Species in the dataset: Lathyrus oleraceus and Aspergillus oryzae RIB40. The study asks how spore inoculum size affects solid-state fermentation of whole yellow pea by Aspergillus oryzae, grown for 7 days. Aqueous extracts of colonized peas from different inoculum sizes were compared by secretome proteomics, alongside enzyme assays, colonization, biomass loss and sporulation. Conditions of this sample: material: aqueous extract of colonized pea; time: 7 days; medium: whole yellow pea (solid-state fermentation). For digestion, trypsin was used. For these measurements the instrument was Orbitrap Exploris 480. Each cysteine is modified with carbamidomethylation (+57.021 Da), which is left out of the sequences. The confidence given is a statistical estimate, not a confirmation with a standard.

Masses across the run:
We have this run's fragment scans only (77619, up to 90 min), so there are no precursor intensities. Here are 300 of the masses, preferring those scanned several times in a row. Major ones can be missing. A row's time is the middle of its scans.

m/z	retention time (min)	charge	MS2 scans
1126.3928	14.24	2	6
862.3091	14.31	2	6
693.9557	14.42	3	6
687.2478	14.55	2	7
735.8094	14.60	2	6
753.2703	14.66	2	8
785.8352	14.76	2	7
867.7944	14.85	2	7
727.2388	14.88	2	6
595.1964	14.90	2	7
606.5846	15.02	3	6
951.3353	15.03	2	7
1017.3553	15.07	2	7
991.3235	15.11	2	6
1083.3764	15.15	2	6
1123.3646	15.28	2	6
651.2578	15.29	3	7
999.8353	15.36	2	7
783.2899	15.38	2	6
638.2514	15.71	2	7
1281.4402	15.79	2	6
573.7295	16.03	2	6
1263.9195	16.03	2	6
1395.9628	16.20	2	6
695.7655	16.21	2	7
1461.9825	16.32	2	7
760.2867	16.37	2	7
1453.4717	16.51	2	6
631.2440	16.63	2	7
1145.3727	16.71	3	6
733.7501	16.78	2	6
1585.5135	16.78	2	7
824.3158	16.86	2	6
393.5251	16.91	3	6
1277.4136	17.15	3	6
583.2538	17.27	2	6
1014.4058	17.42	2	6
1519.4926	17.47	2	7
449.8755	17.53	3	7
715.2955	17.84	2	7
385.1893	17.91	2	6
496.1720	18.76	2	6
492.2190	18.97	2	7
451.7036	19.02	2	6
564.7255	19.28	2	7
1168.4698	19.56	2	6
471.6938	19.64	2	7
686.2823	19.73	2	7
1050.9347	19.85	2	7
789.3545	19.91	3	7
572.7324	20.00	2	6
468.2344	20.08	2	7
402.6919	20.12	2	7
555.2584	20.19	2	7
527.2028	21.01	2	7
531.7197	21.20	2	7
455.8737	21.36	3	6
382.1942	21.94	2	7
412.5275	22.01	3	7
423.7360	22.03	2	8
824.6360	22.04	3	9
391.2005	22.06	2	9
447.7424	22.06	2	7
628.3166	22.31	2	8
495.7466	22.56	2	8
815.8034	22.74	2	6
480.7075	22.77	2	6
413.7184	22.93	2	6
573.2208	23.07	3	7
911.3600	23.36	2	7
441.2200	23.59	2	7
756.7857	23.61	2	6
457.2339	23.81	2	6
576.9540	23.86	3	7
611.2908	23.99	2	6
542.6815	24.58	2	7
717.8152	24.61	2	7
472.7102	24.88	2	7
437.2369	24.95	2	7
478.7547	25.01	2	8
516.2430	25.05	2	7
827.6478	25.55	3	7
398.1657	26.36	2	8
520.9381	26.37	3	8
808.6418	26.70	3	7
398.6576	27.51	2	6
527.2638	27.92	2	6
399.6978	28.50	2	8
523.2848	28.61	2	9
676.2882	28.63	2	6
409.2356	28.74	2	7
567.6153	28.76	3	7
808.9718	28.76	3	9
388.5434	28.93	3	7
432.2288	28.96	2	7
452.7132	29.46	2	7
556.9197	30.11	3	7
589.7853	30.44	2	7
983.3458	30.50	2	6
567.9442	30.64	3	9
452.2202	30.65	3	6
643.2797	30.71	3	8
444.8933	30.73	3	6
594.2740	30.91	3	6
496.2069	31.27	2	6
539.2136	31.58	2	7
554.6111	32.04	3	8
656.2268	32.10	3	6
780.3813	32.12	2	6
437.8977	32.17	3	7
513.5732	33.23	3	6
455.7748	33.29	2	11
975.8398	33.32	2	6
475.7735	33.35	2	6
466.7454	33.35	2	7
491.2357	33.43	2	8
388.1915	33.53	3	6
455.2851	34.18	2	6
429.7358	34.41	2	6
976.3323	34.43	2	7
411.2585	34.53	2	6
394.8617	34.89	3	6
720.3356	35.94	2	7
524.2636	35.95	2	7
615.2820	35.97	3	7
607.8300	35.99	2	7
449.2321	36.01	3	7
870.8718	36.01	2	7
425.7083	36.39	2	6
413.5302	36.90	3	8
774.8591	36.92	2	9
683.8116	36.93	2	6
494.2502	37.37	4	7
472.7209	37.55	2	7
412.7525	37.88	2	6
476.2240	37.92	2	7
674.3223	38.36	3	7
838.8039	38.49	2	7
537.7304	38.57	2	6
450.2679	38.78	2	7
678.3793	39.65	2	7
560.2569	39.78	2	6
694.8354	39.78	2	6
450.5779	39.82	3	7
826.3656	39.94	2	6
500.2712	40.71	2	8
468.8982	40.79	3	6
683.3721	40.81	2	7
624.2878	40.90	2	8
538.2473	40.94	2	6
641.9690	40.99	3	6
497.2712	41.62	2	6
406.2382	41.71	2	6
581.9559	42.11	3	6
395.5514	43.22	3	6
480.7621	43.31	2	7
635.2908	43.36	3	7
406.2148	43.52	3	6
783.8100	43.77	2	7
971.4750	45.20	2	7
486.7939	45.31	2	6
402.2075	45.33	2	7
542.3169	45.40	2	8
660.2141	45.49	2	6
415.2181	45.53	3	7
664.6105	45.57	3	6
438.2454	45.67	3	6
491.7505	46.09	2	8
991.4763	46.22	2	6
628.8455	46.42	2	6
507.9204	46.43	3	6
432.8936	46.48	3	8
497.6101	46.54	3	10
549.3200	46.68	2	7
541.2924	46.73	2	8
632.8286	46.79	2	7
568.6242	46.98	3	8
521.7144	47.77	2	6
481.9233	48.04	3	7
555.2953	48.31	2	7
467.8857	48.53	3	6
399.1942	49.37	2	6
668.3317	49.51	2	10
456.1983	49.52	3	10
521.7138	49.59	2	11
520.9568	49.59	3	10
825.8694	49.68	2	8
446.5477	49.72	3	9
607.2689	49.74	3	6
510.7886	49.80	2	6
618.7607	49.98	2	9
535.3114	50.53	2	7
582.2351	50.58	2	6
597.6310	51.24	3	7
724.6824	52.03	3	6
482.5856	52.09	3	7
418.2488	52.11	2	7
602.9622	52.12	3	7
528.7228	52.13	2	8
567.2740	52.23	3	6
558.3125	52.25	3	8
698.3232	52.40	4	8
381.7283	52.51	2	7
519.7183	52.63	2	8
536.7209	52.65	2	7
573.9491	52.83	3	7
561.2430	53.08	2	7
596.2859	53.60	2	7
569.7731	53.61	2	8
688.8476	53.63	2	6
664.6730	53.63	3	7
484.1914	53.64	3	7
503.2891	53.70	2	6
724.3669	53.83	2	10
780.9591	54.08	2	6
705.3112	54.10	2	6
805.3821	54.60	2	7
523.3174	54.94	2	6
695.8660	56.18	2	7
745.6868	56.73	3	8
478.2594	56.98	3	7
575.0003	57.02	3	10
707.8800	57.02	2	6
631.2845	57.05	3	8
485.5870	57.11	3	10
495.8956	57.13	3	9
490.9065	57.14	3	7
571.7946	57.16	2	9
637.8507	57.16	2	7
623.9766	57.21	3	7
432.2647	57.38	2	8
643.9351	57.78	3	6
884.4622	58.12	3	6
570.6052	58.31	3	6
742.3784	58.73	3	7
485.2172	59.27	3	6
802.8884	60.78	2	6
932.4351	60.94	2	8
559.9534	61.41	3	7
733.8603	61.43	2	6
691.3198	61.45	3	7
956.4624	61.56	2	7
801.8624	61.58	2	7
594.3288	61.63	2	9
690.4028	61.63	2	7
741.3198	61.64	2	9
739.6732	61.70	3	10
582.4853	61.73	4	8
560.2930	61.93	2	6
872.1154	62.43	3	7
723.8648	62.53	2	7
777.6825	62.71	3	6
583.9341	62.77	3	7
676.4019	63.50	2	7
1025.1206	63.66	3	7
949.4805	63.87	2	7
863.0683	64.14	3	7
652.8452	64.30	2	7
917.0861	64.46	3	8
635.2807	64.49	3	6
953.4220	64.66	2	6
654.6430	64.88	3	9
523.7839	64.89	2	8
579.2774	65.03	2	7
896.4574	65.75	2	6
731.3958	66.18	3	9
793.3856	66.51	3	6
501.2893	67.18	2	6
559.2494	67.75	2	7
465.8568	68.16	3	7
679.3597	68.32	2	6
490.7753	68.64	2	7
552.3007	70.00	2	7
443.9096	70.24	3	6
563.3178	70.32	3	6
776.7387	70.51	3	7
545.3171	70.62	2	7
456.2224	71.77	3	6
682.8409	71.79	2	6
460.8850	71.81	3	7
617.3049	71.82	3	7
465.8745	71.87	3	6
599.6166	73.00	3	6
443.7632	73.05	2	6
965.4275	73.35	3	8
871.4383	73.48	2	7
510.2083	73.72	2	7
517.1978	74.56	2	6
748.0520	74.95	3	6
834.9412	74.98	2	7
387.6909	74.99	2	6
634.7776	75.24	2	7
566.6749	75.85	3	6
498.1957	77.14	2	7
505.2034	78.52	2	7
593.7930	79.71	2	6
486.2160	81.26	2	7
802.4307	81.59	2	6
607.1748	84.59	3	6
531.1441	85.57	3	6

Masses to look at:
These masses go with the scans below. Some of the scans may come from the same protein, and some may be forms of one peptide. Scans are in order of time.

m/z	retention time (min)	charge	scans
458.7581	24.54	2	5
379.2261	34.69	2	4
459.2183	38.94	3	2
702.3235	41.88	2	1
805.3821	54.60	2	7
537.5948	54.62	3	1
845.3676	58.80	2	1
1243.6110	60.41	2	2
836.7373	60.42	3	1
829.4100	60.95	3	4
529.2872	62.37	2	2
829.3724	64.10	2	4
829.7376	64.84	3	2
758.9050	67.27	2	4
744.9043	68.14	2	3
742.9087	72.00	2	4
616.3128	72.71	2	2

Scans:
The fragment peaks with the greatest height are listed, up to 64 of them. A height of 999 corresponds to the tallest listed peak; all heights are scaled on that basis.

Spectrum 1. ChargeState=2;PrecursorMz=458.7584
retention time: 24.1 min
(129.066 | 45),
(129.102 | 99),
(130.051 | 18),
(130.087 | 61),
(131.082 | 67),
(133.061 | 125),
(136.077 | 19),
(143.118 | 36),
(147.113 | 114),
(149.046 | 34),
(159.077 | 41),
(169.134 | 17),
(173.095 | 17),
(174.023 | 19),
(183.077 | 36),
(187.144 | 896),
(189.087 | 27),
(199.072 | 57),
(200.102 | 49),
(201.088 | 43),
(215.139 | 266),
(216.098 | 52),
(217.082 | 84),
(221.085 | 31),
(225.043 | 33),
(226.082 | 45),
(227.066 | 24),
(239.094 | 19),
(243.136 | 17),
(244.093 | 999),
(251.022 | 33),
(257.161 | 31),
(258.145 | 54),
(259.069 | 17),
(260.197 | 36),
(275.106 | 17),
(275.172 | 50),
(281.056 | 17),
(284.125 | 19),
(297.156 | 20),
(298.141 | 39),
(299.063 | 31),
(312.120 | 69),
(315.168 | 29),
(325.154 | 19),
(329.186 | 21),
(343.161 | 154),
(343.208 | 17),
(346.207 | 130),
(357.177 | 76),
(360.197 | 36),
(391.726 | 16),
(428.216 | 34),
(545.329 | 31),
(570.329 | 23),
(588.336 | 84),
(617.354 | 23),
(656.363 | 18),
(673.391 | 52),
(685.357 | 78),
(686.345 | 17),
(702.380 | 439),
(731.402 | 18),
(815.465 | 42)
Ions assigned:
* 147.113 = y1
* 275.172 = y2
* 346.207 = y3
* 588.336 = y5
* 702.380 = y6
* 815.465 = y7
* 215.139 = b2
* 329.186 = b3
* 129.102 = y1-H2O
* 130.087 = y1-NH3
* 257.161 = y2-H2O
* 258.145 = y2-NH3
* 570.329 = y5-H2O
* 685.357 = y6-NH3
* 187.144 = a2
* 200.102 = internal-AQ
* 216.098 = internal-NE-CO
* 226.082 = internal-NE-H2O
* 243.136 = internal-EI
* 244.093 = internal-NE
* 357.177 = internal-LNE
* 428.216 = internal-NEIA
Candidate: TLNEIAQK, 99%
Protein: D-xylose reductase [NAD(P)H] (AO090003001045, Q2UJW6)

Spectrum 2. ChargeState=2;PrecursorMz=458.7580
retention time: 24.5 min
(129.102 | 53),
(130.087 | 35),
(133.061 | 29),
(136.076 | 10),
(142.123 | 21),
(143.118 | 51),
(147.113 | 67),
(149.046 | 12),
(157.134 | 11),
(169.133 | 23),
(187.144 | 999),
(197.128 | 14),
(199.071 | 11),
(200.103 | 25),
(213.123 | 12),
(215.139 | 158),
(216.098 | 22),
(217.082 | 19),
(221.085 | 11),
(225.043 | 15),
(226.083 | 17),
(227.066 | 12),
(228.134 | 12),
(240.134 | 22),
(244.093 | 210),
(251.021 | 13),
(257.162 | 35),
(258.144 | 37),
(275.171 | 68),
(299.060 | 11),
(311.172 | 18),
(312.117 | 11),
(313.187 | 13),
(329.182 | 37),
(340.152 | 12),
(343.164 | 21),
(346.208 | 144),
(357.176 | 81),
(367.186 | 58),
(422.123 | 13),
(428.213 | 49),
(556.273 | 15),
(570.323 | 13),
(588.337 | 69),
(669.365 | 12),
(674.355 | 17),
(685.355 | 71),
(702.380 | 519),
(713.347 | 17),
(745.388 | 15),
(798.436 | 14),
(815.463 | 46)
Same precursor as scan 1 and at about the same time. Shared peaks include scan 1's b2, b3, y1, y2, y3, y5, y6 and y7.
Ions assigned:
* 147.113 = y1
* 275.171 = y2
* 346.208 = y3
* 588.337 = y5
* 702.380 = y6
* 815.463 = y7
* 215.139 = b2
* 329.182 = b3
* 129.102 = y1-H2O
* 130.087 = y1-NH3
* 257.162 = y2-H2O
* 258.144 = y2-NH3
* 570.323 = y5-H2O
* 685.355 = y6-NH3
* 798.436 = y7-NH3
* 197.128 = b2-H2O
* 311.172 = b3-H2O
* 187.144 = a2
* 200.103 = internal-AQ
* 216.098 = internal-NE-CO
* 226.083 = internal-NE-H2O
* 228.134 = internal-LN
* 244.093 = internal-NE
* 313.187 = internal-IAQ
* 357.176 = internal-LNE
* 428.213 = internal-NEIA
Candidate: TLNEIAQK, 99%
Protein: D-xylose reductase [NAD(P)H] (AO090003001045, Q2UJW6)

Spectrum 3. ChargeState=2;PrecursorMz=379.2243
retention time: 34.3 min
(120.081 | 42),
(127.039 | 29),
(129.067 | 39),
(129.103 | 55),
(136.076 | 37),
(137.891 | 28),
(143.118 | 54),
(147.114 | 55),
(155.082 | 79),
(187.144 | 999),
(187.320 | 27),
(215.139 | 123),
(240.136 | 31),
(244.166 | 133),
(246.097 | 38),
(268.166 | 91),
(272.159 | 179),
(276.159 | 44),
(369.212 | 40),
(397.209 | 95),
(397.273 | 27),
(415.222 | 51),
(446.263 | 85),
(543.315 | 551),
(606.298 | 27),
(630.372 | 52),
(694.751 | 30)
Ions assigned:
* 147.114 = y1
* 276.159 = y2
* 446.263 = y4
* 543.315 = y5
* 272.159 = y5²⁺
* 215.139 = b2
* 369.212 = b4
* 129.103 = y1-H2O
* 187.144 = a2
* 155.082 = internal-PG
* 268.166 = internal-IPG
* 397.209 = internal-PGLE
Candidate: TIPGLEK, 98%
Protein: D-xylose reductase [NAD(P)H] (AO090003001045, Q2UJW6)

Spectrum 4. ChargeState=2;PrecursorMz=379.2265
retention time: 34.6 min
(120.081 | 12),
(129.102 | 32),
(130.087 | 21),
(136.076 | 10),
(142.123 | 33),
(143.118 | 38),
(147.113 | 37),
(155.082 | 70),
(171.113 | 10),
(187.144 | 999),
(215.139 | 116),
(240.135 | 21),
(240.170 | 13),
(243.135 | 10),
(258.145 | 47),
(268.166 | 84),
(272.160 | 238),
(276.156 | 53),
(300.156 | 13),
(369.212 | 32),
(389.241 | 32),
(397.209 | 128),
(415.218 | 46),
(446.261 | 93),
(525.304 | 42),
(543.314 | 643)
The same precursor as scan 3 and at about the same time. The peaks in common include that scan's b2, b4, y1, y2, y4, y5 and y5²⁺.
Ions assigned:
* 147.113 = y1
* 276.156 = y2
* 389.241 = y3
* 446.261 = y4
* 543.314 = y5
* 272.160 = y5²⁺
* 215.139 = b2
* 369.212 = b4
* 129.102 = y1-H2O
* 130.087 = y1-NH3
* 258.145 = y2-H2O
* 525.304 = y5-H2O
* 187.144 = a2
* 143.118 = internal-GL-CO
* 155.082 = internal-PG
* 171.113 = internal-GL
* 243.135 = internal-LE
* 268.166 = internal-IPG
* 300.156 = internal-GLE
* 397.209 = internal-PGLE
Candidate: TIPGLEK, 99%
Protein: D-xylose reductase [NAD(P)H] (AO090003001045, Q2UJW6)

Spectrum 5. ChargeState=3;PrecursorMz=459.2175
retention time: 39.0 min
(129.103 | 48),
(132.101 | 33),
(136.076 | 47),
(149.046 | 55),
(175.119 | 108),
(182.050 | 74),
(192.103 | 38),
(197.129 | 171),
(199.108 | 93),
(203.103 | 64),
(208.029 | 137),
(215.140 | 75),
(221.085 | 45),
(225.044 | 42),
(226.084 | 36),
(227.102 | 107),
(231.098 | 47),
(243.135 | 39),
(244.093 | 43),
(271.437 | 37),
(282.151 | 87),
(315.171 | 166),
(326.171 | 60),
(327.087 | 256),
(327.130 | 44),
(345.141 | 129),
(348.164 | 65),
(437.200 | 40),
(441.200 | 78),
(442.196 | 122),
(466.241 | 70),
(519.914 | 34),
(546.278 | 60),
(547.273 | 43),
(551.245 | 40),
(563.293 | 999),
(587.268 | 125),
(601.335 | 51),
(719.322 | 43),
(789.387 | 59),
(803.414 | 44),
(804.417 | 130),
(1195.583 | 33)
Ions assigned:
* 175.119 = y1
* 466.241 = y3
* 563.293 = y4
* 282.151 = y4²⁺
* 789.387 = y6
* 243.135 = b2
* 587.268 = b5
* 348.164 = y2-NH3
* 326.171 = b3-H2O
* 215.140 = a2
* 199.108 = internal-PT
* 203.103 = internal-TE-CO
* 226.084 = internal-EN-H2O
* 227.102 = internal-PE
* 231.098 = internal-TE
* 244.093 = internal-EN
* 327.130 = internal-TEN-H2O
* 345.141 = internal-TEN
* 442.196 = internal-TENP
Candidate: ELTENPEPTW(+3.99)R, 90%
Protein: D-xylose reductase [NAD(P)H] (AO090003001045, Q2UJW6)

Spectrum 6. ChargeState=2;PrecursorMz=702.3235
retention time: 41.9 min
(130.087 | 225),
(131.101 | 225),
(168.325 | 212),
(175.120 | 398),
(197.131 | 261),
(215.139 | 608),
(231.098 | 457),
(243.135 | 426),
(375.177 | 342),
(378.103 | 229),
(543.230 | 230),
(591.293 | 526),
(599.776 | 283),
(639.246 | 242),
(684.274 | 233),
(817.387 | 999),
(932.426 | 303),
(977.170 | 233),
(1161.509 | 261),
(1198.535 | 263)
Ions assigned:
* 175.120 = y1
* 591.293 = y4
* 817.387 = y6
* 243.135 = b2
* 375.177 = y2-H2O
* 215.139 = a2
* 231.098 = internal-TE
Candidate: ELTENPEPTW(+31.99)R, 40%
Protein: D-xylose reductase [NAD(P)H] (AO090003001045, Q2UJW6), if the peptide is right

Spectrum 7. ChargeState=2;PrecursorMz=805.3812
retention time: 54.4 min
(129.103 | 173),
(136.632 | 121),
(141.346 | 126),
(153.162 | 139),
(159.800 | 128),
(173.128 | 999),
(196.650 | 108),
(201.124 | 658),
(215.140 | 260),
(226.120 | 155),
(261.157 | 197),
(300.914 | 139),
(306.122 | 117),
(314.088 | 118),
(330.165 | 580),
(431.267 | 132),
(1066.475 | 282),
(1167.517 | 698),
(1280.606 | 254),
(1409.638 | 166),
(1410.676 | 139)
Ions assigned:
* 261.157 = y2
* 431.267 = y4
* 1066.475 = y9
* 1167.517 = y10
* 1280.606 = y11
* 1409.638 = y12
* 201.124 = b2
* 330.165 = b3
* 129.103 = y1-H2O
* 173.128 = a2
* 215.140 = internal-LT
Candidate: SIELTDEDFEAVNK, 90%
Protein: D-xylose reductase [NAD(P)H] (AO090003001045, Q2UJW6)

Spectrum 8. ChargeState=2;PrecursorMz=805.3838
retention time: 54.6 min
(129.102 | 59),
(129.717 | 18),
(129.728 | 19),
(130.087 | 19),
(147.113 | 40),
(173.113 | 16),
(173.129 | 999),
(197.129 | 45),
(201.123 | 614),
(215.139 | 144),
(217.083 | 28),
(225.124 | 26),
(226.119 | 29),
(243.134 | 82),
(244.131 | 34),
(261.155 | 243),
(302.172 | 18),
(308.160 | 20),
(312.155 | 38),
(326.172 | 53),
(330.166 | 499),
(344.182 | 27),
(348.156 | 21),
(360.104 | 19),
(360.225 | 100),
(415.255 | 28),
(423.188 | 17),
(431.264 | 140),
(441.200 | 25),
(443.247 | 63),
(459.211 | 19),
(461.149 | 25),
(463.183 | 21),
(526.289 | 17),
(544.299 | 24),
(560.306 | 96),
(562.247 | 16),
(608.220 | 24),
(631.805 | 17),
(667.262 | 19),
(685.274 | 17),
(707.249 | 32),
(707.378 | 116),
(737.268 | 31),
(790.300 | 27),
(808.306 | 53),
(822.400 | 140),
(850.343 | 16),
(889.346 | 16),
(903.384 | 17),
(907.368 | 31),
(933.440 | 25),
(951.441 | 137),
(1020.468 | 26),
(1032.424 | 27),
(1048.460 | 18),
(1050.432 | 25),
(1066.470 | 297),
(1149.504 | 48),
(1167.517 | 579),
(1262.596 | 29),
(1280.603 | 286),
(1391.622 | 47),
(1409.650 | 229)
Same precursor as scan 7 and at about the same time. The peaks in common include that scan's b2, b3, y2, y4, y9, y10, y11 and y12.
Ions assigned:
* 147.113 = y1
* 261.155 = y2
* 360.225 = y3
* 431.264 = y4
* 560.306 = y5
* 707.378 = y6
* 822.400 = y7
* 951.441 = y8
* 1066.470 = y9
* 1167.517 = y10
* 1280.603 = y11
* 1409.650 = y12
* 201.123 = b2
* 330.166 = b3
* 443.247 = b4
* 544.299 = b5
* 903.384 = b8
* 129.102 = y1-H2O
* 130.087 = y1-NH3
* 244.131 = y2-NH3
* 933.440 = y8-H2O
* 1048.460 = y9-H2O
* 1149.504 = y10-H2O
* 1262.596 = y11-H2O
* 631.805 = y11-H2O²⁺
* 1391.622 = y12-H2O
* 312.155 = b3-H2O
* 526.289 = b5-H2O
* 173.129 = a2
* 302.172 = a3
* 415.255 = a4
* 197.129 = internal-LT-H2O
* 215.139 = internal-LT
* 217.083 = internal-TD
* 225.124 = internal-IE-H2O
* 243.134 = internal-IE
* 326.172 = internal-ELT-H2O
* 344.182 = internal-ELT
* 348.156 = internal-FEA
* 360.104 = internal-DED
* 459.211 = internal-ELTD
* 461.149 = internal-TDED
* 463.183 = internal-DFEA
Candidate: SIELTDEDFEAVNK, 99%
Protein: D-xylose reductase [NAD(P)H] (AO090003001045, Q2UJW6)

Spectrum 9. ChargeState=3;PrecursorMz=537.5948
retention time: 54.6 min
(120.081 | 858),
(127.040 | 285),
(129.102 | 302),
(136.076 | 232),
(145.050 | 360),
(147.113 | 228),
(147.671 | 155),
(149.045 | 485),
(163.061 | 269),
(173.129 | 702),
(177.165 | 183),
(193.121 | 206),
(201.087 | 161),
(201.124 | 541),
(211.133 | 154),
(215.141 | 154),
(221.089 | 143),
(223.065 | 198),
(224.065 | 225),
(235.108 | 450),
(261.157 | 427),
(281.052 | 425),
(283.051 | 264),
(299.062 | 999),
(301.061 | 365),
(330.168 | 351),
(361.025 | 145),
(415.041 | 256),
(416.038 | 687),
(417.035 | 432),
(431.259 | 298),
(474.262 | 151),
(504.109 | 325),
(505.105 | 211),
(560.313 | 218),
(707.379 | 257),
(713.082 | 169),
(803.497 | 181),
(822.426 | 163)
Ions assigned:
* 147.113 = y1
* 261.157 = y2
* 431.259 = y4
* 560.313 = y5
* 707.379 = y6
* 201.124 = b2
* 330.168 = b3
* 129.102 = y1-H2O
* 173.129 = a2
* 120.081 = imm. F
Candidate: SIELTDEDFEAVNK with an M+1 precursor, 99%
Protein: D-xylose reductase [NAD(P)H] (AO090003001045, Q2UJW6)

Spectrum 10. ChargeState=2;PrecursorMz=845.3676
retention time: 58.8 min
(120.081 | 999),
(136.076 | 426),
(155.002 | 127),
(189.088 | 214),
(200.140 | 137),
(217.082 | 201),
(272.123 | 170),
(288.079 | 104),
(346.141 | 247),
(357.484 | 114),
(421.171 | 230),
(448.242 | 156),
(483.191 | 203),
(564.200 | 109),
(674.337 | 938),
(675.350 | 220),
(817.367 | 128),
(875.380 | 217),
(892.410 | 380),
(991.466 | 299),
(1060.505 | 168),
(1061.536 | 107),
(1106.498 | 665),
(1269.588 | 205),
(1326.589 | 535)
Ions assigned:
* 448.242 = y4
* 674.337 = y6
* 892.410 = y7
* 991.466 = y8
* 1106.498 = y9
* 1269.588 = y10
* 1326.589 = y11
* 217.082 = b2
* 421.171 = b4
* 200.140 = y2-H2O
* 875.380 = y7-NH3
* 346.141 = b3-H2O
* 189.088 = a2
* 483.191 = internal-FGYD
* 120.081 = imm. F
* 136.076 = imm. Y
Candidate: DTFGYDVW(+31.99)PEETAK, 90%
Protein: D-xylose reductase [NAD(P)H] (AO090003001045, Q2UJW6)

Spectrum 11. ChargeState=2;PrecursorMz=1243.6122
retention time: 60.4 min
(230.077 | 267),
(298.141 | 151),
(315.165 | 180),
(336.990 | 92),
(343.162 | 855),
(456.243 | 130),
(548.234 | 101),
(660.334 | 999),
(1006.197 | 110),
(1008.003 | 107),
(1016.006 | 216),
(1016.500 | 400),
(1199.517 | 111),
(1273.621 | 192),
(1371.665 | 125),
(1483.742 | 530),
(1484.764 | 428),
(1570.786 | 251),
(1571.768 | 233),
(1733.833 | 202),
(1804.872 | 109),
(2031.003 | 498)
Ions assigned:
* 660.334 = y6
* 1273.621 = y12
* 1483.742 = y14
* 1570.786 = y15
* 1733.833 = y16
* 1804.872 = y17
* 2031.003 = y19
* 1016.006 = y19²⁺
* 230.077 = b2
* 343.162 = b3
* 456.243 = b4
* 315.165 = a3
* 298.141 = internal-PEA
* 548.234 = internal-PEAYS
* 1016.500 = y19²⁺+i
Candidate: NDILPEAYSPLGSQNQVPTTGER, 90%
Protein: D-xylose reductase [NAD(P)H] (AO090003001045, Q2UJW6)

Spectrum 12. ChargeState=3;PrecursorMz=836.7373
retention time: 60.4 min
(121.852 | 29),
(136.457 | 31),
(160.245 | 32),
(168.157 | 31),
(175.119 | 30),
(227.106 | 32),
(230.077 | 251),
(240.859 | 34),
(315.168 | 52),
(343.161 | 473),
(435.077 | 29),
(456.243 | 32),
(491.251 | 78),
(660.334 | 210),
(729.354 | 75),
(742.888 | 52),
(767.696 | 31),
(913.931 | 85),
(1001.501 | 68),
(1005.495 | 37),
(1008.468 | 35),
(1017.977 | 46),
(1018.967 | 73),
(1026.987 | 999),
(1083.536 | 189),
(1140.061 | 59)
Ions assigned:
* 175.119 = y1
* 660.334 = y6
* 1001.501 = y9
* 1026.987 = y19²⁺
* 1083.536 = y20²⁺
* 1140.061 = y21²⁺
* 230.077 = b2
* 343.161 = b3
* 456.243 = b4
* 1017.977 = y19-H2O²⁺
* 315.168 = a3
Candidate: NDILPEAYSPLGSQNQVPTTGER and a sodium ion in place of a proton (+21.982 Da), position not fixed by the fragments, 40%
Protein: D-xylose reductase [NAD(P)H] (AO090003001045, Q2UJW6), if the peptide is right

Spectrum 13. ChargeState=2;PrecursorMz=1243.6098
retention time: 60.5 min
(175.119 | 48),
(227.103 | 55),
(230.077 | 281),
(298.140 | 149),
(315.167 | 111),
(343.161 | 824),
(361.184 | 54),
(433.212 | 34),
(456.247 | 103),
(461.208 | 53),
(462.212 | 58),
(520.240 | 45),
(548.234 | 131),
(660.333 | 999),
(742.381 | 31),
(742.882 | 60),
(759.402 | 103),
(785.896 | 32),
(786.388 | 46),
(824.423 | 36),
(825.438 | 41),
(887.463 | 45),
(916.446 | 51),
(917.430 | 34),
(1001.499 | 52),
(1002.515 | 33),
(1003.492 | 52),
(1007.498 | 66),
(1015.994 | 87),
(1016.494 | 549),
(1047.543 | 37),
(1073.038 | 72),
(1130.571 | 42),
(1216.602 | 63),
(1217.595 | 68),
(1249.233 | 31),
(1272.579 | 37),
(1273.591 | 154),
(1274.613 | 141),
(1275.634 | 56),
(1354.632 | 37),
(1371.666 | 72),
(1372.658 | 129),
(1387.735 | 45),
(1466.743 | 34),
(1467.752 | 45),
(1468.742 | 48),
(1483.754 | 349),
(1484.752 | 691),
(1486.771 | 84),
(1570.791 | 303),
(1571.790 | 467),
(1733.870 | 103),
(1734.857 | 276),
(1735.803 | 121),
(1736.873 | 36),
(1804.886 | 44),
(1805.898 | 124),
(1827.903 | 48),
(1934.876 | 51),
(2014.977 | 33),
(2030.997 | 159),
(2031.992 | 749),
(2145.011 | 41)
The same precursor as scan 11 and at about the same time. The peaks in common include scan 11's b4, y6, y14, y15, y16, y17, y19 and y19²⁺.
Ions assigned:
* 175.119 = y1
* 361.184 = y3
* 660.333 = y6
* 759.402 = y7
* 887.463 = y8
* 1001.499 = y9
* 1216.602 = y11
* 1273.591 = y12
* 1483.754 = y14
* 742.381 = y14²⁺
* 1570.791 = y15
* 785.896 = y15²⁺
* 1733.870 = y16
* 1804.886 = y17
* 2030.997 = y19
* 1015.994 = y19²⁺
* 230.077 = b2
* 343.161 = b3
* 456.247 = b4
* 916.446 = b8
* 1003.492 = b9
* 1466.743 = y14-NH3
* 1007.498 = y19-NH3²⁺
* 315.167 = a3
* 227.103 = internal-PE
* 298.140 = internal-PEA
* 461.208 = internal-PEAY
* 548.234 = internal-PEAYS
* 1217.595 = y11+i
* 1467.752 = y14-NH3+i
* 1468.742 = y14-NH3+2i
* 1571.790 = y15+i
Candidate: NDILPEAYSPLGSQNQVPTTGER, 99%
Protein: D-xylose reductase [NAD(P)H] (AO090003001045, Q2UJW6)

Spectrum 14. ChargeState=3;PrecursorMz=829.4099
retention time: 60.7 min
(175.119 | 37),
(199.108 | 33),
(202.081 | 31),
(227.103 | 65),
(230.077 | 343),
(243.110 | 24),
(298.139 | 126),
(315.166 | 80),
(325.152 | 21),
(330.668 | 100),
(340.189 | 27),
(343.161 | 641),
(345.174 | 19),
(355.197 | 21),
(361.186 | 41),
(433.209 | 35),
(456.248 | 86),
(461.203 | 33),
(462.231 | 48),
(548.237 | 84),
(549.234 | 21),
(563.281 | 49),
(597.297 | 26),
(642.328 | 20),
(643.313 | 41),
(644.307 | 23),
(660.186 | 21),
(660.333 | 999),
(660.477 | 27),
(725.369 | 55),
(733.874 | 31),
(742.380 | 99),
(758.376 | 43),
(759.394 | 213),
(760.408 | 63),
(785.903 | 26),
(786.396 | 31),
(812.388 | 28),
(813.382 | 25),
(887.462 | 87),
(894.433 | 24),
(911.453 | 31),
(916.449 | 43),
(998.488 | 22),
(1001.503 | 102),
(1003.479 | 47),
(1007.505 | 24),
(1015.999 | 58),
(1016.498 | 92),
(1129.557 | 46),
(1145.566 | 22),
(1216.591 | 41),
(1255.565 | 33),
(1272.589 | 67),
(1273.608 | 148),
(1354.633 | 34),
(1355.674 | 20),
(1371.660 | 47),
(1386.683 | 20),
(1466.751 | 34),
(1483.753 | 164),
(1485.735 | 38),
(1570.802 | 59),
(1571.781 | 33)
The same neutral mass as scan 11, at another charge and at about the same time. The peaks in common include that scan's b2, b3, b4, y6, y12, y14, y15 and y19²⁺.
Ions assigned:
* 175.119 = y1
* 361.186 = y3
* 462.231 = y4
* 563.281 = y5
* 660.333 = y6
* 330.668 = y6²⁺
* 759.394 = y7
* 887.462 = y8
* 1001.503 = y9
* 1129.557 = y10
* 1216.591 = y11
* 1273.608 = y12
* 1386.683 = y13
* 1483.753 = y14
* 742.380 = y14²⁺
* 1570.802 = y15
* 785.903 = y15²⁺
* 1015.999 = y19²⁺
* 230.077 = b2
* 343.161 = b3
* 456.248 = b4
* 916.449 = b8
* 1003.479 = b9
* 1485.735 = b14
* 642.328 = y6-H2O
* 643.313 = y6-NH3
* 1466.751 = y14-NH3
* 733.874 = y14-NH3²⁺
* 894.433 = y17-NH3²⁺
* 325.152 = b3-H2O
* 202.081 = a2
* 315.166 = a3
* 199.108 = internal-PT
* 227.103 = internal-PE
* 243.110 = internal-QN
* 298.139 = internal-PEA
* 340.189 = internal-LPE
* 355.197 = internal-SPLG
* 461.203 = internal-PEAY
* 548.237 = internal-PEAYS
* 597.297 = internal-PLGSQN
* 1016.498 = y19²⁺+i
Candidate: NDILPEAYSPLGSQNQVPTTGER, 99%
Protein: D-xylose reductase [NAD(P)H] (AO090003001045, Q2UJW6)

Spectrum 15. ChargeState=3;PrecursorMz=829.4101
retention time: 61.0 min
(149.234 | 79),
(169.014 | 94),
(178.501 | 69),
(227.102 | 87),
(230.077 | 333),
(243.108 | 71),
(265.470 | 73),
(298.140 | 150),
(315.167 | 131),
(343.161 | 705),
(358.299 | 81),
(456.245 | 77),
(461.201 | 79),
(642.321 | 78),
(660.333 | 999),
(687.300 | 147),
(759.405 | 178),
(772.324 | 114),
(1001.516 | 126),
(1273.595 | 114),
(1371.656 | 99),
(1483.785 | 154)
The same precursor as scan 14 and at about the same time. Recurring here: scan 14's b2, b3, b4, y6, y7 and y9.
Ions assigned:
* 660.333 = y6
* 759.405 = y7
* 1001.516 = y9
* 230.077 = b2
* 343.161 = b3
* 456.245 = b4
* 642.321 = y6-H2O
* 315.167 = a3
* 227.102 = internal-PE
* 243.108 = internal-QN
* 298.140 = internal-PEA
* 461.201 = internal-PEAY
Candidate: NDILPEAYSPLGSQNQVPTTGER, 90%
Protein: D-xylose reductase [NAD(P)H] (AO090003001045, Q2UJW6)

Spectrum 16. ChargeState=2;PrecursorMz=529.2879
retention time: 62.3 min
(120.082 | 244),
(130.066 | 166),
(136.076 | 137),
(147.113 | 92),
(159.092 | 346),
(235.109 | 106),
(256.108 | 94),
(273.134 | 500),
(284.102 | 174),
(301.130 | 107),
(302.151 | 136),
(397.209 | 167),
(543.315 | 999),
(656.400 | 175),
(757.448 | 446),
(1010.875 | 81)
Ions assigned:
* 147.113 = y1
* 543.315 = y5
* 656.400 = y6
* 757.448 = y7
* 301.130 = b2
* 284.102 = b2-NH3
* 273.134 = a2
* 397.209 = internal-PGLE
* 159.092 = imm. W
Candidate: NWTIPGLEK, 99%
Protein: D-xylose reductase [NAD(P)H] (AO090003001045, Q2UJW6)

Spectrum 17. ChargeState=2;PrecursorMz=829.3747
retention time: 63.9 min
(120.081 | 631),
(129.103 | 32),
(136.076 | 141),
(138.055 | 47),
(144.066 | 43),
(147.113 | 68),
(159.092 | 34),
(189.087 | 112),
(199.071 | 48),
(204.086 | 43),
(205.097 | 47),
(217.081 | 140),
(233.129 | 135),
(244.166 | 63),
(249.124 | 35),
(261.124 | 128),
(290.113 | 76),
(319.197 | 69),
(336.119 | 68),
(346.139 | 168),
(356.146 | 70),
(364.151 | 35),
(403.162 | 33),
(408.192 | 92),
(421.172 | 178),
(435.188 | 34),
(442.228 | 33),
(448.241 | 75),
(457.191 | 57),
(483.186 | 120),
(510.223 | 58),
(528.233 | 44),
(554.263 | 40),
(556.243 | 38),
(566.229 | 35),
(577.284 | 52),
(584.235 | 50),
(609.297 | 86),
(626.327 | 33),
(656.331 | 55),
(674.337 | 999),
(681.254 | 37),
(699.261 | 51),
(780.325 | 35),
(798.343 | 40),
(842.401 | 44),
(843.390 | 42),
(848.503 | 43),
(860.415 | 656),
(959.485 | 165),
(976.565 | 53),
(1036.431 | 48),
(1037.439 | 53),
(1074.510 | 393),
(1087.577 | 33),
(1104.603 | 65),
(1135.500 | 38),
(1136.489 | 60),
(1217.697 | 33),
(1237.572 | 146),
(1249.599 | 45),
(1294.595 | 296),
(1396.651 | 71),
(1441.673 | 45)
Relative to scan 10, this peptide measures about 31.99 Da lighter. The peaks in common include scan 10's b2, b4, y4 and y6. Moved by the same mass: scan 10's y7 to 860.415, y8 to 959.485, y9 to 1074.510, y11 to 1294.595.
Ions assigned:
* 147.113 = y1
* 319.197 = y3
* 448.241 = y4
* 577.284 = y5
* 674.337 = y6
* 860.415 = y7
* 959.485 = y8
* 1074.510 = y9
* 1237.572 = y10
* 1294.595 = y11
* 1441.673 = y12
* 217.081 = b2
* 364.151 = b3
* 421.172 = b4
* 584.235 = b5
* 699.261 = b6
* 129.103 = y1-H2O
* 656.331 = y6-H2O
* 842.401 = y7-H2O
* 843.390 = y7-NH3
* 199.071 = b2-H2O
* 346.139 = b3-H2O
* 403.162 = b4-H2O
* 566.229 = b5-H2O
* 681.254 = b6-H2O
* 780.325 = b7-H2O
* 189.087 = a2
* 556.243 = a5
* 205.097 = internal-FG
* 249.124 = internal-TF
* 336.119 = internal-GYD
* 356.146 = internal-PEE
* 435.188 = internal-GYDV
* 457.191 = internal-PEET
* 483.186 = internal-FGYD
* 528.233 = internal-PEETA
* 120.081 = imm. F
* 136.076 = imm. Y
* 159.092 = imm. W
Candidate: DTFGYDVWPEETAK, 99%
Protein: D-xylose reductase [NAD(P)H] (AO090003001045, Q2UJW6)

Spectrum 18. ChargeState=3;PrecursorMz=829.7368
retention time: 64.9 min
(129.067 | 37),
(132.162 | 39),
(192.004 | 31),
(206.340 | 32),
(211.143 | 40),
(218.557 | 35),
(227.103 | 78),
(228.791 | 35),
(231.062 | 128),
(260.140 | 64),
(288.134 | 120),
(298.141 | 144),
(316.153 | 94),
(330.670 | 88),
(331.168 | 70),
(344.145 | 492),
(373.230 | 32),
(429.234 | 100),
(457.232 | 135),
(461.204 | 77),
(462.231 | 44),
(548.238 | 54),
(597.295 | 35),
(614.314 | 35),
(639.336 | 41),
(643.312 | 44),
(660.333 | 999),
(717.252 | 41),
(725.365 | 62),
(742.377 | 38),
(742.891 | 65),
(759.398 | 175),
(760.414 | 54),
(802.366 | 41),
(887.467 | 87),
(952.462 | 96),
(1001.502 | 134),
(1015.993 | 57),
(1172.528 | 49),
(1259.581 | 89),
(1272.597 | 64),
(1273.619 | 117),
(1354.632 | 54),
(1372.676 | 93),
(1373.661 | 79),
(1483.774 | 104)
Compared with scan 11, this peptide measures about 0.98 Da heavier. Recurring here: scan 11's y6, y12 and y19²⁺. Shifted by that mass: scan 11's b2 to 231.062, b3 to 344.145, b4 to 457.232.
Ions assigned:
* 462.231 = y4
* 660.333 = y6
* 330.670 = y6²⁺
* 759.398 = y7
* 887.467 = y8
* 1001.502 = y9
* 1273.619 = y12
* 742.377 = y14²⁺
* 1015.993 = y19²⁺
* 231.062 = b2
* 344.145 = b3
* 457.232 = b4
* 643.312 = y6-NH3
* 316.153 = a3
* 429.234 = a4
* 211.143 = internal-LP
* 227.103 = internal-PE
* 298.141 = internal-PEA
* 461.204 = internal-PEAY
* 548.238 = internal-PEAYS
Candidate: N(+0.98)DILPEAYSPLGSQNQVPTTGER, 85%
Protein: D-xylose reductase [NAD(P)H] (AO090003001045, Q2UJW6)

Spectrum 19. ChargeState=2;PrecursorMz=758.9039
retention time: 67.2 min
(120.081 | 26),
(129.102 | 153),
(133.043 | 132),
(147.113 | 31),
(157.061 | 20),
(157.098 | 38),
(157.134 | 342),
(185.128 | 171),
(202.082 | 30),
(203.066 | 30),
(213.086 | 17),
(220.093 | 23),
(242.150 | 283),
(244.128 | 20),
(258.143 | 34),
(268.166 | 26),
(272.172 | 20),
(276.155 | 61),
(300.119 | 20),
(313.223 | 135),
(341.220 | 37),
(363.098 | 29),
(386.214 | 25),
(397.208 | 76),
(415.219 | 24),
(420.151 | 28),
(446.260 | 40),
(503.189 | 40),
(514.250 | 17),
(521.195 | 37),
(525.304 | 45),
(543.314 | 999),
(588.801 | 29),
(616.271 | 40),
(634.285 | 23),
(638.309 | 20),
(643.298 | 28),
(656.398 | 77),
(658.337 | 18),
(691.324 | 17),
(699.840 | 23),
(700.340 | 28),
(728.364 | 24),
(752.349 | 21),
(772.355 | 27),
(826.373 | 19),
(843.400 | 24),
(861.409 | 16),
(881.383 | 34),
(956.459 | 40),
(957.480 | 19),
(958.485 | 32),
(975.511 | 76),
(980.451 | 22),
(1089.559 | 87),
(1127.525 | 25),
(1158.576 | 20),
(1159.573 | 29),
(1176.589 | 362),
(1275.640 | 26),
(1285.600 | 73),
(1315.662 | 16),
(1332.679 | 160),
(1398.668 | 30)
Relative to scan 16, the neutral mass is about 459.23 Da heavier. Recurring here: that scan's y1, y5 and y6.
Ions assigned:
* 147.113 = y1
* 276.155 = y2
* 446.260 = y4
* 543.314 = y5
* 656.398 = y6
* 975.511 = y8
* 1089.559 = y9
* 1176.589 = y10
* 588.801 = y10²⁺
* 1332.679 = y12
* 185.128 = b2
* 242.150 = b3
* 341.220 = b4
* 861.409 = b8
* 129.102 = y1-H2O
* 258.143 = y2-H2O
* 525.304 = y5-H2O
* 958.485 = y8-NH3
* 1158.576 = y10-H2O
* 1159.573 = y10-NH3
* 1315.662 = y12-NH3
* 658.337 = y12-NH3²⁺
* 843.400 = b8-H2O
* 157.134 = a2
* 313.223 = a4
* 157.098 = internal-GV
* 202.082 = internal-SN
* 244.128 = internal-GVS
* 268.166 = internal-IPG
* 397.208 = internal-PGLE
* 420.151 = internal-SNW(+31.99)
* 521.195 = internal-SNW(+31.99)T
Candidate: AIGVSNW(+31.99)TIPGLEK, 85%
Protein: D-xylose reductase [NAD(P)H] (AO090003001045, Q2UJW6)

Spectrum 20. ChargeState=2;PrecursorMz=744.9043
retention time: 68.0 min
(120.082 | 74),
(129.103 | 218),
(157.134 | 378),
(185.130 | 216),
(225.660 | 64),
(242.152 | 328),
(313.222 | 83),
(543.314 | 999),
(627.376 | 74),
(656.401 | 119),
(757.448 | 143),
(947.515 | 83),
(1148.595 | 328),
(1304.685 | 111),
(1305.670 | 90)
Relative to scan 19, this peptide measures about 28.00 Da lighter. Recurring here: scan 19's b2, b3, y5 and y6. Moved by the same mass: scan 19's y8 to 947.515, y10 to 1148.595, y12 to 1304.685.
Ions assigned:
* 543.314 = y5
* 656.401 = y6
* 757.448 = y7
* 947.515 = y8
* 1148.595 = y10
* 1304.685 = y12
* 185.130 = b2
* 242.152 = b3
* 129.103 = y1-H2O
* 157.134 = a2
Candidate: AIGVSNW(+3.99)TIPGLEK, 90%
Protein: D-xylose reductase [NAD(P)H] (AO090003001045, Q2UJW6)

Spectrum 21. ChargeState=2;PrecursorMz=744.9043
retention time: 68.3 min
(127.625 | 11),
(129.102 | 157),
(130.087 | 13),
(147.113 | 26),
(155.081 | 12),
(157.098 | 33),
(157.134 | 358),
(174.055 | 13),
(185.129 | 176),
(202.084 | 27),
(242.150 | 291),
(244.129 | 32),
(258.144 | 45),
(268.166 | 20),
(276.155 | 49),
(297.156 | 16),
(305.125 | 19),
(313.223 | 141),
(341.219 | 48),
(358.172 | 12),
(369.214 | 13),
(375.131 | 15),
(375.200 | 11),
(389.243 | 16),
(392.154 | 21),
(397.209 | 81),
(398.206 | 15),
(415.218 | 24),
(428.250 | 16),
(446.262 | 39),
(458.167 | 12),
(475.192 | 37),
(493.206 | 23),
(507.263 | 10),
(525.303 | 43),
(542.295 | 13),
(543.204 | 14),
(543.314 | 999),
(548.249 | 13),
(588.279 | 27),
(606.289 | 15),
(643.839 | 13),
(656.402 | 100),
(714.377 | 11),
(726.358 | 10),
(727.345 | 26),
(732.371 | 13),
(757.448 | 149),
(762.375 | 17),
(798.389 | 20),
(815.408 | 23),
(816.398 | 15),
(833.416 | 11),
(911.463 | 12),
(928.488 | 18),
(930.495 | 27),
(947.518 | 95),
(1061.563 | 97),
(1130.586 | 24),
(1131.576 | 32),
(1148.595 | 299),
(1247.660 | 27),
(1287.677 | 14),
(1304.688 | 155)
Same precursor as scan 20 and at about the same time. Recurring here: scan 20's b2, b3, y5, y6, y7, y8, y10 and y12.
Ions assigned:
* 147.113 = y1
* 276.155 = y2
* 389.243 = y3
* 446.262 = y4
* 543.314 = y5
* 656.402 = y6
* 757.448 = y7
* 947.518 = y8
* 1061.563 = y9
* 1148.595 = y10
* 1247.660 = y11
* 1304.688 = y12
* 185.129 = b2
* 242.150 = b3
* 341.219 = b4
* 428.250 = b5
* 542.295 = b6
* 732.371 = b7
* 833.416 = b8
* 129.102 = y1-H2O
* 130.087 = y1-NH3
* 258.144 = y2-H2O
* 525.303 = y5-H2O
* 930.495 = y8-NH3
* 1130.586 = y10-H2O
* 1131.576 = y10-NH3
* 643.839 = y12-H2O²⁺
* 815.408 = b8-H2O
* 816.398 = b8-NH3
* 928.488 = b9-H2O
* 157.134 = a2
* 313.223 = a4
* 155.081 = internal-PG
* 157.098 = internal-GV
* 202.084 = internal-SN
* 244.129 = internal-GVS
* 268.166 = internal-IPG
* 305.125 = internal-NW(+3.99)
* 358.172 = internal-GVSN
* 369.214 = internal-TIPG
* 392.154 = internal-SNW(+3.99)
* 397.209 = internal-PGLE
* 493.206 = internal-SNW(+3.99)T
Candidate: AIGVSNW(+3.99)TIPGLEK, 90%
Protein: D-xylose reductase [NAD(P)H] (AO090003001045, Q2UJW6)

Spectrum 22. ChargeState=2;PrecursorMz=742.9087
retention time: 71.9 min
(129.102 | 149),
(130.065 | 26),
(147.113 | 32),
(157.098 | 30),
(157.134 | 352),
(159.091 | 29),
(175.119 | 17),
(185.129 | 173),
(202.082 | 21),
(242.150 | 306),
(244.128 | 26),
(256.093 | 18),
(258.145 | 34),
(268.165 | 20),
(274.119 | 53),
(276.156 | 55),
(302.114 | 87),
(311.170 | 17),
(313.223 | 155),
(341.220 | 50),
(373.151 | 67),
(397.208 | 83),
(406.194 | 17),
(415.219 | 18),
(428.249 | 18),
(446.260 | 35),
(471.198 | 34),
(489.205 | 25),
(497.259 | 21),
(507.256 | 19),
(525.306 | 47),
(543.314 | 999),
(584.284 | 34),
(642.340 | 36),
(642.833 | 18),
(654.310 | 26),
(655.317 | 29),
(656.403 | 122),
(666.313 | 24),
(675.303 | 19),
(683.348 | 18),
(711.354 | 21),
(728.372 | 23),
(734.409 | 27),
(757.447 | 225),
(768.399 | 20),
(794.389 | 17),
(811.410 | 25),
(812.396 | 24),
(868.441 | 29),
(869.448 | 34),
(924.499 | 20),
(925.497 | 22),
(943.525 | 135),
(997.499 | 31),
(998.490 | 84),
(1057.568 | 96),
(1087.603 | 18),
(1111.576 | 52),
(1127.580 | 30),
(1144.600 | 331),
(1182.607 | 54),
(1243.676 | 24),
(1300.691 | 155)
Against scan 20, the neutral mass is about 3.99 Da lighter. The peaks in common include scan 20's b2, b3, y5, y6 and y7. Shifted by that mass: scan 20's y8 to 943.525, y10 to 1144.600, y12 to 1300.691.
Ions assigned:
* 147.113 = y1
* 276.156 = y2
* 446.260 = y4
* 543.314 = y5
* 656.403 = y6
* 757.447 = y7
* 943.525 = y8
* 1057.568 = y9
* 1144.600 = y10
* 1243.676 = y11
* 1300.691 = y12
* 185.129 = b2
* 242.150 = b3
* 341.220 = b4
* 428.249 = b5
* 728.372 = b7
* 129.102 = y1-H2O
* 258.145 = y2-H2O
* 525.306 = y5-H2O
* 1127.580 = y10-NH3
* 642.340 = y12-NH3²⁺
* 811.410 = b8-H2O
* 812.396 = b8-NH3
* 924.499 = b9-H2O
* 157.134 = a2
* 313.223 = a4
* 157.098 = internal-GV
* 202.082 = internal-SN
* 244.128 = internal-GVS
* 268.165 = internal-IPG
* 397.208 = internal-PGLE
* 159.091 = imm. W
* 925.497 = b9-H2O+i
Candidate: AIGVSNWTIPGLEK, 99%
Protein: D-xylose reductase [NAD(P)H] (AO090003001045, Q2UJW6)
Likely also present: DWAIETITFSGDK (2+), giving b2 302.114, b3 373.151, y4 406.194, y6 654.310, y8 868.441

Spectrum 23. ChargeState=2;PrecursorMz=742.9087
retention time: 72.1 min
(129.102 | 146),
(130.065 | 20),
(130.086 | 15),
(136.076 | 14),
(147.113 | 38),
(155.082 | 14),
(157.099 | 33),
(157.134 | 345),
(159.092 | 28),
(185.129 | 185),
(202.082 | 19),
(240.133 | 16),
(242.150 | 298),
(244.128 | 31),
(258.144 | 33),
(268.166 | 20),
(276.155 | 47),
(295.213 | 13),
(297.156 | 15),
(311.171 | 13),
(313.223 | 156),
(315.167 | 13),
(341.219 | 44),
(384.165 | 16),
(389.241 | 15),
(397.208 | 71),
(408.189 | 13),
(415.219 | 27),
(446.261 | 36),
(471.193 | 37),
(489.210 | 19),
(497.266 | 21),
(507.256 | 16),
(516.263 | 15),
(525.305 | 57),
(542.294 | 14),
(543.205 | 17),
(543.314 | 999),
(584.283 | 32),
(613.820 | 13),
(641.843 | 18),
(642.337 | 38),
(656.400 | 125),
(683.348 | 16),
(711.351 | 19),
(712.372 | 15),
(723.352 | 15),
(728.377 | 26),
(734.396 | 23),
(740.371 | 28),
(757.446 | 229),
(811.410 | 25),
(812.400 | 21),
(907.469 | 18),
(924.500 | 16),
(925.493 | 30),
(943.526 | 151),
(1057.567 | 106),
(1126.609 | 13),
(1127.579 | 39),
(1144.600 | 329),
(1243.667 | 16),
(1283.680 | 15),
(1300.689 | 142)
The same precursor as scan 22 and at about the same time. Shared peaks include scan 22's y5, y6, y7, y8, y9, y10, y11 and y12.
Ions assigned:
* 147.113 = y1
* 276.155 = y2
* 389.241 = y3
* 446.261 = y4
* 543.314 = y5
* 656.400 = y6
* 757.446 = y7
* 943.526 = y8
* 1057.567 = y9
* 1144.600 = y10
* 1243.667 = y11
* 1300.689 = y12
* 185.129 = b2
* 242.150 = b3
* 341.219 = b4
* 542.294 = b6
* 728.377 = b7
* 129.102 = y1-H2O
* 130.086 = y1-NH3
* 258.144 = y2-H2O
* 525.305 = y5-H2O
* 1127.579 = y10-NH3
* 613.820 = y11-NH3²⁺
* 641.843 = y12-H2O²⁺
* 642.337 = y12-NH3²⁺
* 711.351 = b7-NH3
* 811.410 = b8-H2O
* 812.400 = b8-NH3
* 924.500 = b9-H2O
* 157.134 = a2
* 313.223 = a4
* 734.396 = parent-NH3²⁺
* 155.082 = internal-PG
* 157.099 = internal-GV
* 202.082 = internal-SN
* 244.128 = internal-GVS
* 268.166 = internal-IPG
* 397.208 = internal-PGLE
* 489.210 = internal-SNWT
* 159.092 = imm. W
Candidate: AIGVSNWTIPGLEK, 99%
Protein: D-xylose reductase [NAD(P)H] (AO090003001045, Q2UJW6)

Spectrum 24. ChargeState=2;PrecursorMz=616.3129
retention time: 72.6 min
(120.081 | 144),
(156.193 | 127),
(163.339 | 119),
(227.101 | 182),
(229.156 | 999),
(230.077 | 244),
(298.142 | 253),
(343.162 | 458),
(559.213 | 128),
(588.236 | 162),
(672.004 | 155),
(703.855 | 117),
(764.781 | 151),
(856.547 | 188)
Compared with scan 13, the neutral mass is about 1254.59 Da lighter. Shared peaks include that scan's b2 and b3. Moved by the same mass: that scan's y14 to 229.156 (y2 here).
Ions assigned:
* 229.156 = y2
* 230.077 = b2
* 343.162 = b3
* 227.101 = internal-PE
* 298.142 = internal-PEA
Candidate: NDILPEAYSPL, 75%
Protein: D-xylose reductase [NAD(P)H] (AO090003001045, Q2UJW6), if the peptide is right

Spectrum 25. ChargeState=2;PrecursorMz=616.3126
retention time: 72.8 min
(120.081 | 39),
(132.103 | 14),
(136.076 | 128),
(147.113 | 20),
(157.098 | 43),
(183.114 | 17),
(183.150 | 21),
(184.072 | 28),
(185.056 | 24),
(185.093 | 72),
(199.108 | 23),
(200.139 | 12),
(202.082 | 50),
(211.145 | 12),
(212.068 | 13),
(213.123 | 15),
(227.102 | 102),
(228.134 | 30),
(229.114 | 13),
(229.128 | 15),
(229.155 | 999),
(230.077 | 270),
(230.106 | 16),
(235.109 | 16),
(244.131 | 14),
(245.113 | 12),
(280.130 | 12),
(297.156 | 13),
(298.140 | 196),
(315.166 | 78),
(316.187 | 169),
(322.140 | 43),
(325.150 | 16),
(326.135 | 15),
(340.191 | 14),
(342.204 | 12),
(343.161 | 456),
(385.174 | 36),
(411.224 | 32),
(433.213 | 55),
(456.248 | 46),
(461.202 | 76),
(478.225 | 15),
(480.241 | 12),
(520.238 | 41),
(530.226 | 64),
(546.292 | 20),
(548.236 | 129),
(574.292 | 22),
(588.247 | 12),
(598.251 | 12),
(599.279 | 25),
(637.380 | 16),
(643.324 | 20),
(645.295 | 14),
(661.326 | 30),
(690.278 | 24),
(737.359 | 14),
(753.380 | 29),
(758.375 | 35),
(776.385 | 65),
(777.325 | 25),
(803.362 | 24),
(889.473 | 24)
Against scan 13, this peptide measures about 1254.59 Da lighter. The peaks in common include that scan's b2, b3 and b4. Shifted by that mass: scan 13's y14 to 229.155 (y2 here), y19 to 776.385 (y7 here).
Ions assigned:
* 132.103 = y1
* 229.155 = y2
* 316.187 = y3
* 776.385 = y7
* 889.473 = y8
* 230.077 = b2
* 343.161 = b3
* 456.248 = b4
* 753.380 = b7
* 211.145 = y2-H2O
* 661.326 = y6-H2O
* 758.375 = y7-H2O
* 212.068 = b2-H2O
* 325.150 = b3-H2O
* 326.135 = b3-NH3
* 202.082 = a2
* 315.166 = a3
* 157.098 = internal-SP-CO
* 185.093 = internal-SP
* 199.108 = internal-PE-CO
* 227.102 = internal-PE
* 235.109 = internal-AY
* 280.130 = internal-PEA-H2O
* 298.140 = internal-PEA
* 322.140 = internal-AYS
* 340.191 = internal-LPE
* 342.204 = internal-DIL
* 411.224 = internal-LPEA
* 461.202 = internal-PEAY
* 548.236 = internal-PEAYS
* 136.076 = imm. Y
Candidate: NDILPEAYSPL, 99%
Protein: D-xylose reductase [NAD(P)H] (AO090003001045, Q2UJW6)

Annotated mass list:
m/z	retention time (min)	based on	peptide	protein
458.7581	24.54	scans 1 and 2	TLNEIAQK	D-xylose reductase [NAD(P)H] (Q2UJW6)
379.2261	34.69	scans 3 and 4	TIPGLEK	D-xylose reductase [NAD(P)H] (Q2UJW6)
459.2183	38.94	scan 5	ELTENPEPTW(+3.99)R	D-xylose reductase [NAD(P)H] (Q2UJW6)
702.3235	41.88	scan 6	ELTENPEPTW(+31.99)R (only a guess)	D-xylose reductase [NAD(P)H] (Q2UJW6), if the peptide is right
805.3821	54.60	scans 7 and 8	SIELTDEDFEAVNK	D-xylose reductase [NAD(P)H] (Q2UJW6)
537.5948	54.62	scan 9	SIELTDEDFEAVNK with an M+1 precursor	D-xylose reductase [NAD(P)H] (Q2UJW6)
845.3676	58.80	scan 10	DTFGYDVW(+31.99)PEETAK	D-xylose reductase [NAD(P)H] (Q2UJW6)
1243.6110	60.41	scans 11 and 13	NDILPEAYSPLGSQNQVPTTGER	D-xylose reductase [NAD(P)H] (Q2UJW6)
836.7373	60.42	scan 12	NDILPEAYSPLGSQNQVPTTGER + a sodium ion in place of a proton (+21.982 Da) (site open) (only a guess)	D-xylose reductase [NAD(P)H] (Q2UJW6), if the peptide is right
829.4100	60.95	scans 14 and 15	NDILPEAYSPLGSQNQVPTTGER	D-xylose reductase [NAD(P)H] (Q2UJW6)
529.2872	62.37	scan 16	NWTIPGLEK	D-xylose reductase [NAD(P)H] (Q2UJW6)
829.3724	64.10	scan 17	DTFGYDVWPEETAK	D-xylose reductase [NAD(P)H] (Q2UJW6)
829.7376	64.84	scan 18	N(+0.98)DILPEAYSPLGSQNQVPTTGER	D-xylose reductase [NAD(P)H] (Q2UJW6)
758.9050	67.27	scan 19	AIGVSNW(+31.99)TIPGLEK	D-xylose reductase [NAD(P)H] (Q2UJW6)
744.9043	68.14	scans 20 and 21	AIGVSNW(+3.99)TIPGLEK	D-xylose reductase [NAD(P)H] (Q2UJW6)
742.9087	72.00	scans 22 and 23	AIGVSNWTIPGLEK	D-xylose reductase [NAD(P)H] (Q2UJW6)
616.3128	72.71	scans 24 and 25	NDILPEAYSPL	D-xylose reductase [NAD(P)H] (Q2UJW6)

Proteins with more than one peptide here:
- Scans 1, 2, 3, 4, 5, 7, 8, 9, 10, 11, 13, 14, 15, 16, 17, 18, 19, 20, 21, 22, 23 and 25: 9 peptides of D-xylose reductase [NAD(P)H] (AO090003001045, Q2UJW6). These scans cover residues 142-152, 165-178, 210-232, 238-245, 281-294 and 308-321 of its 325 residues. Scans 6, 12 and 24 may belong here too.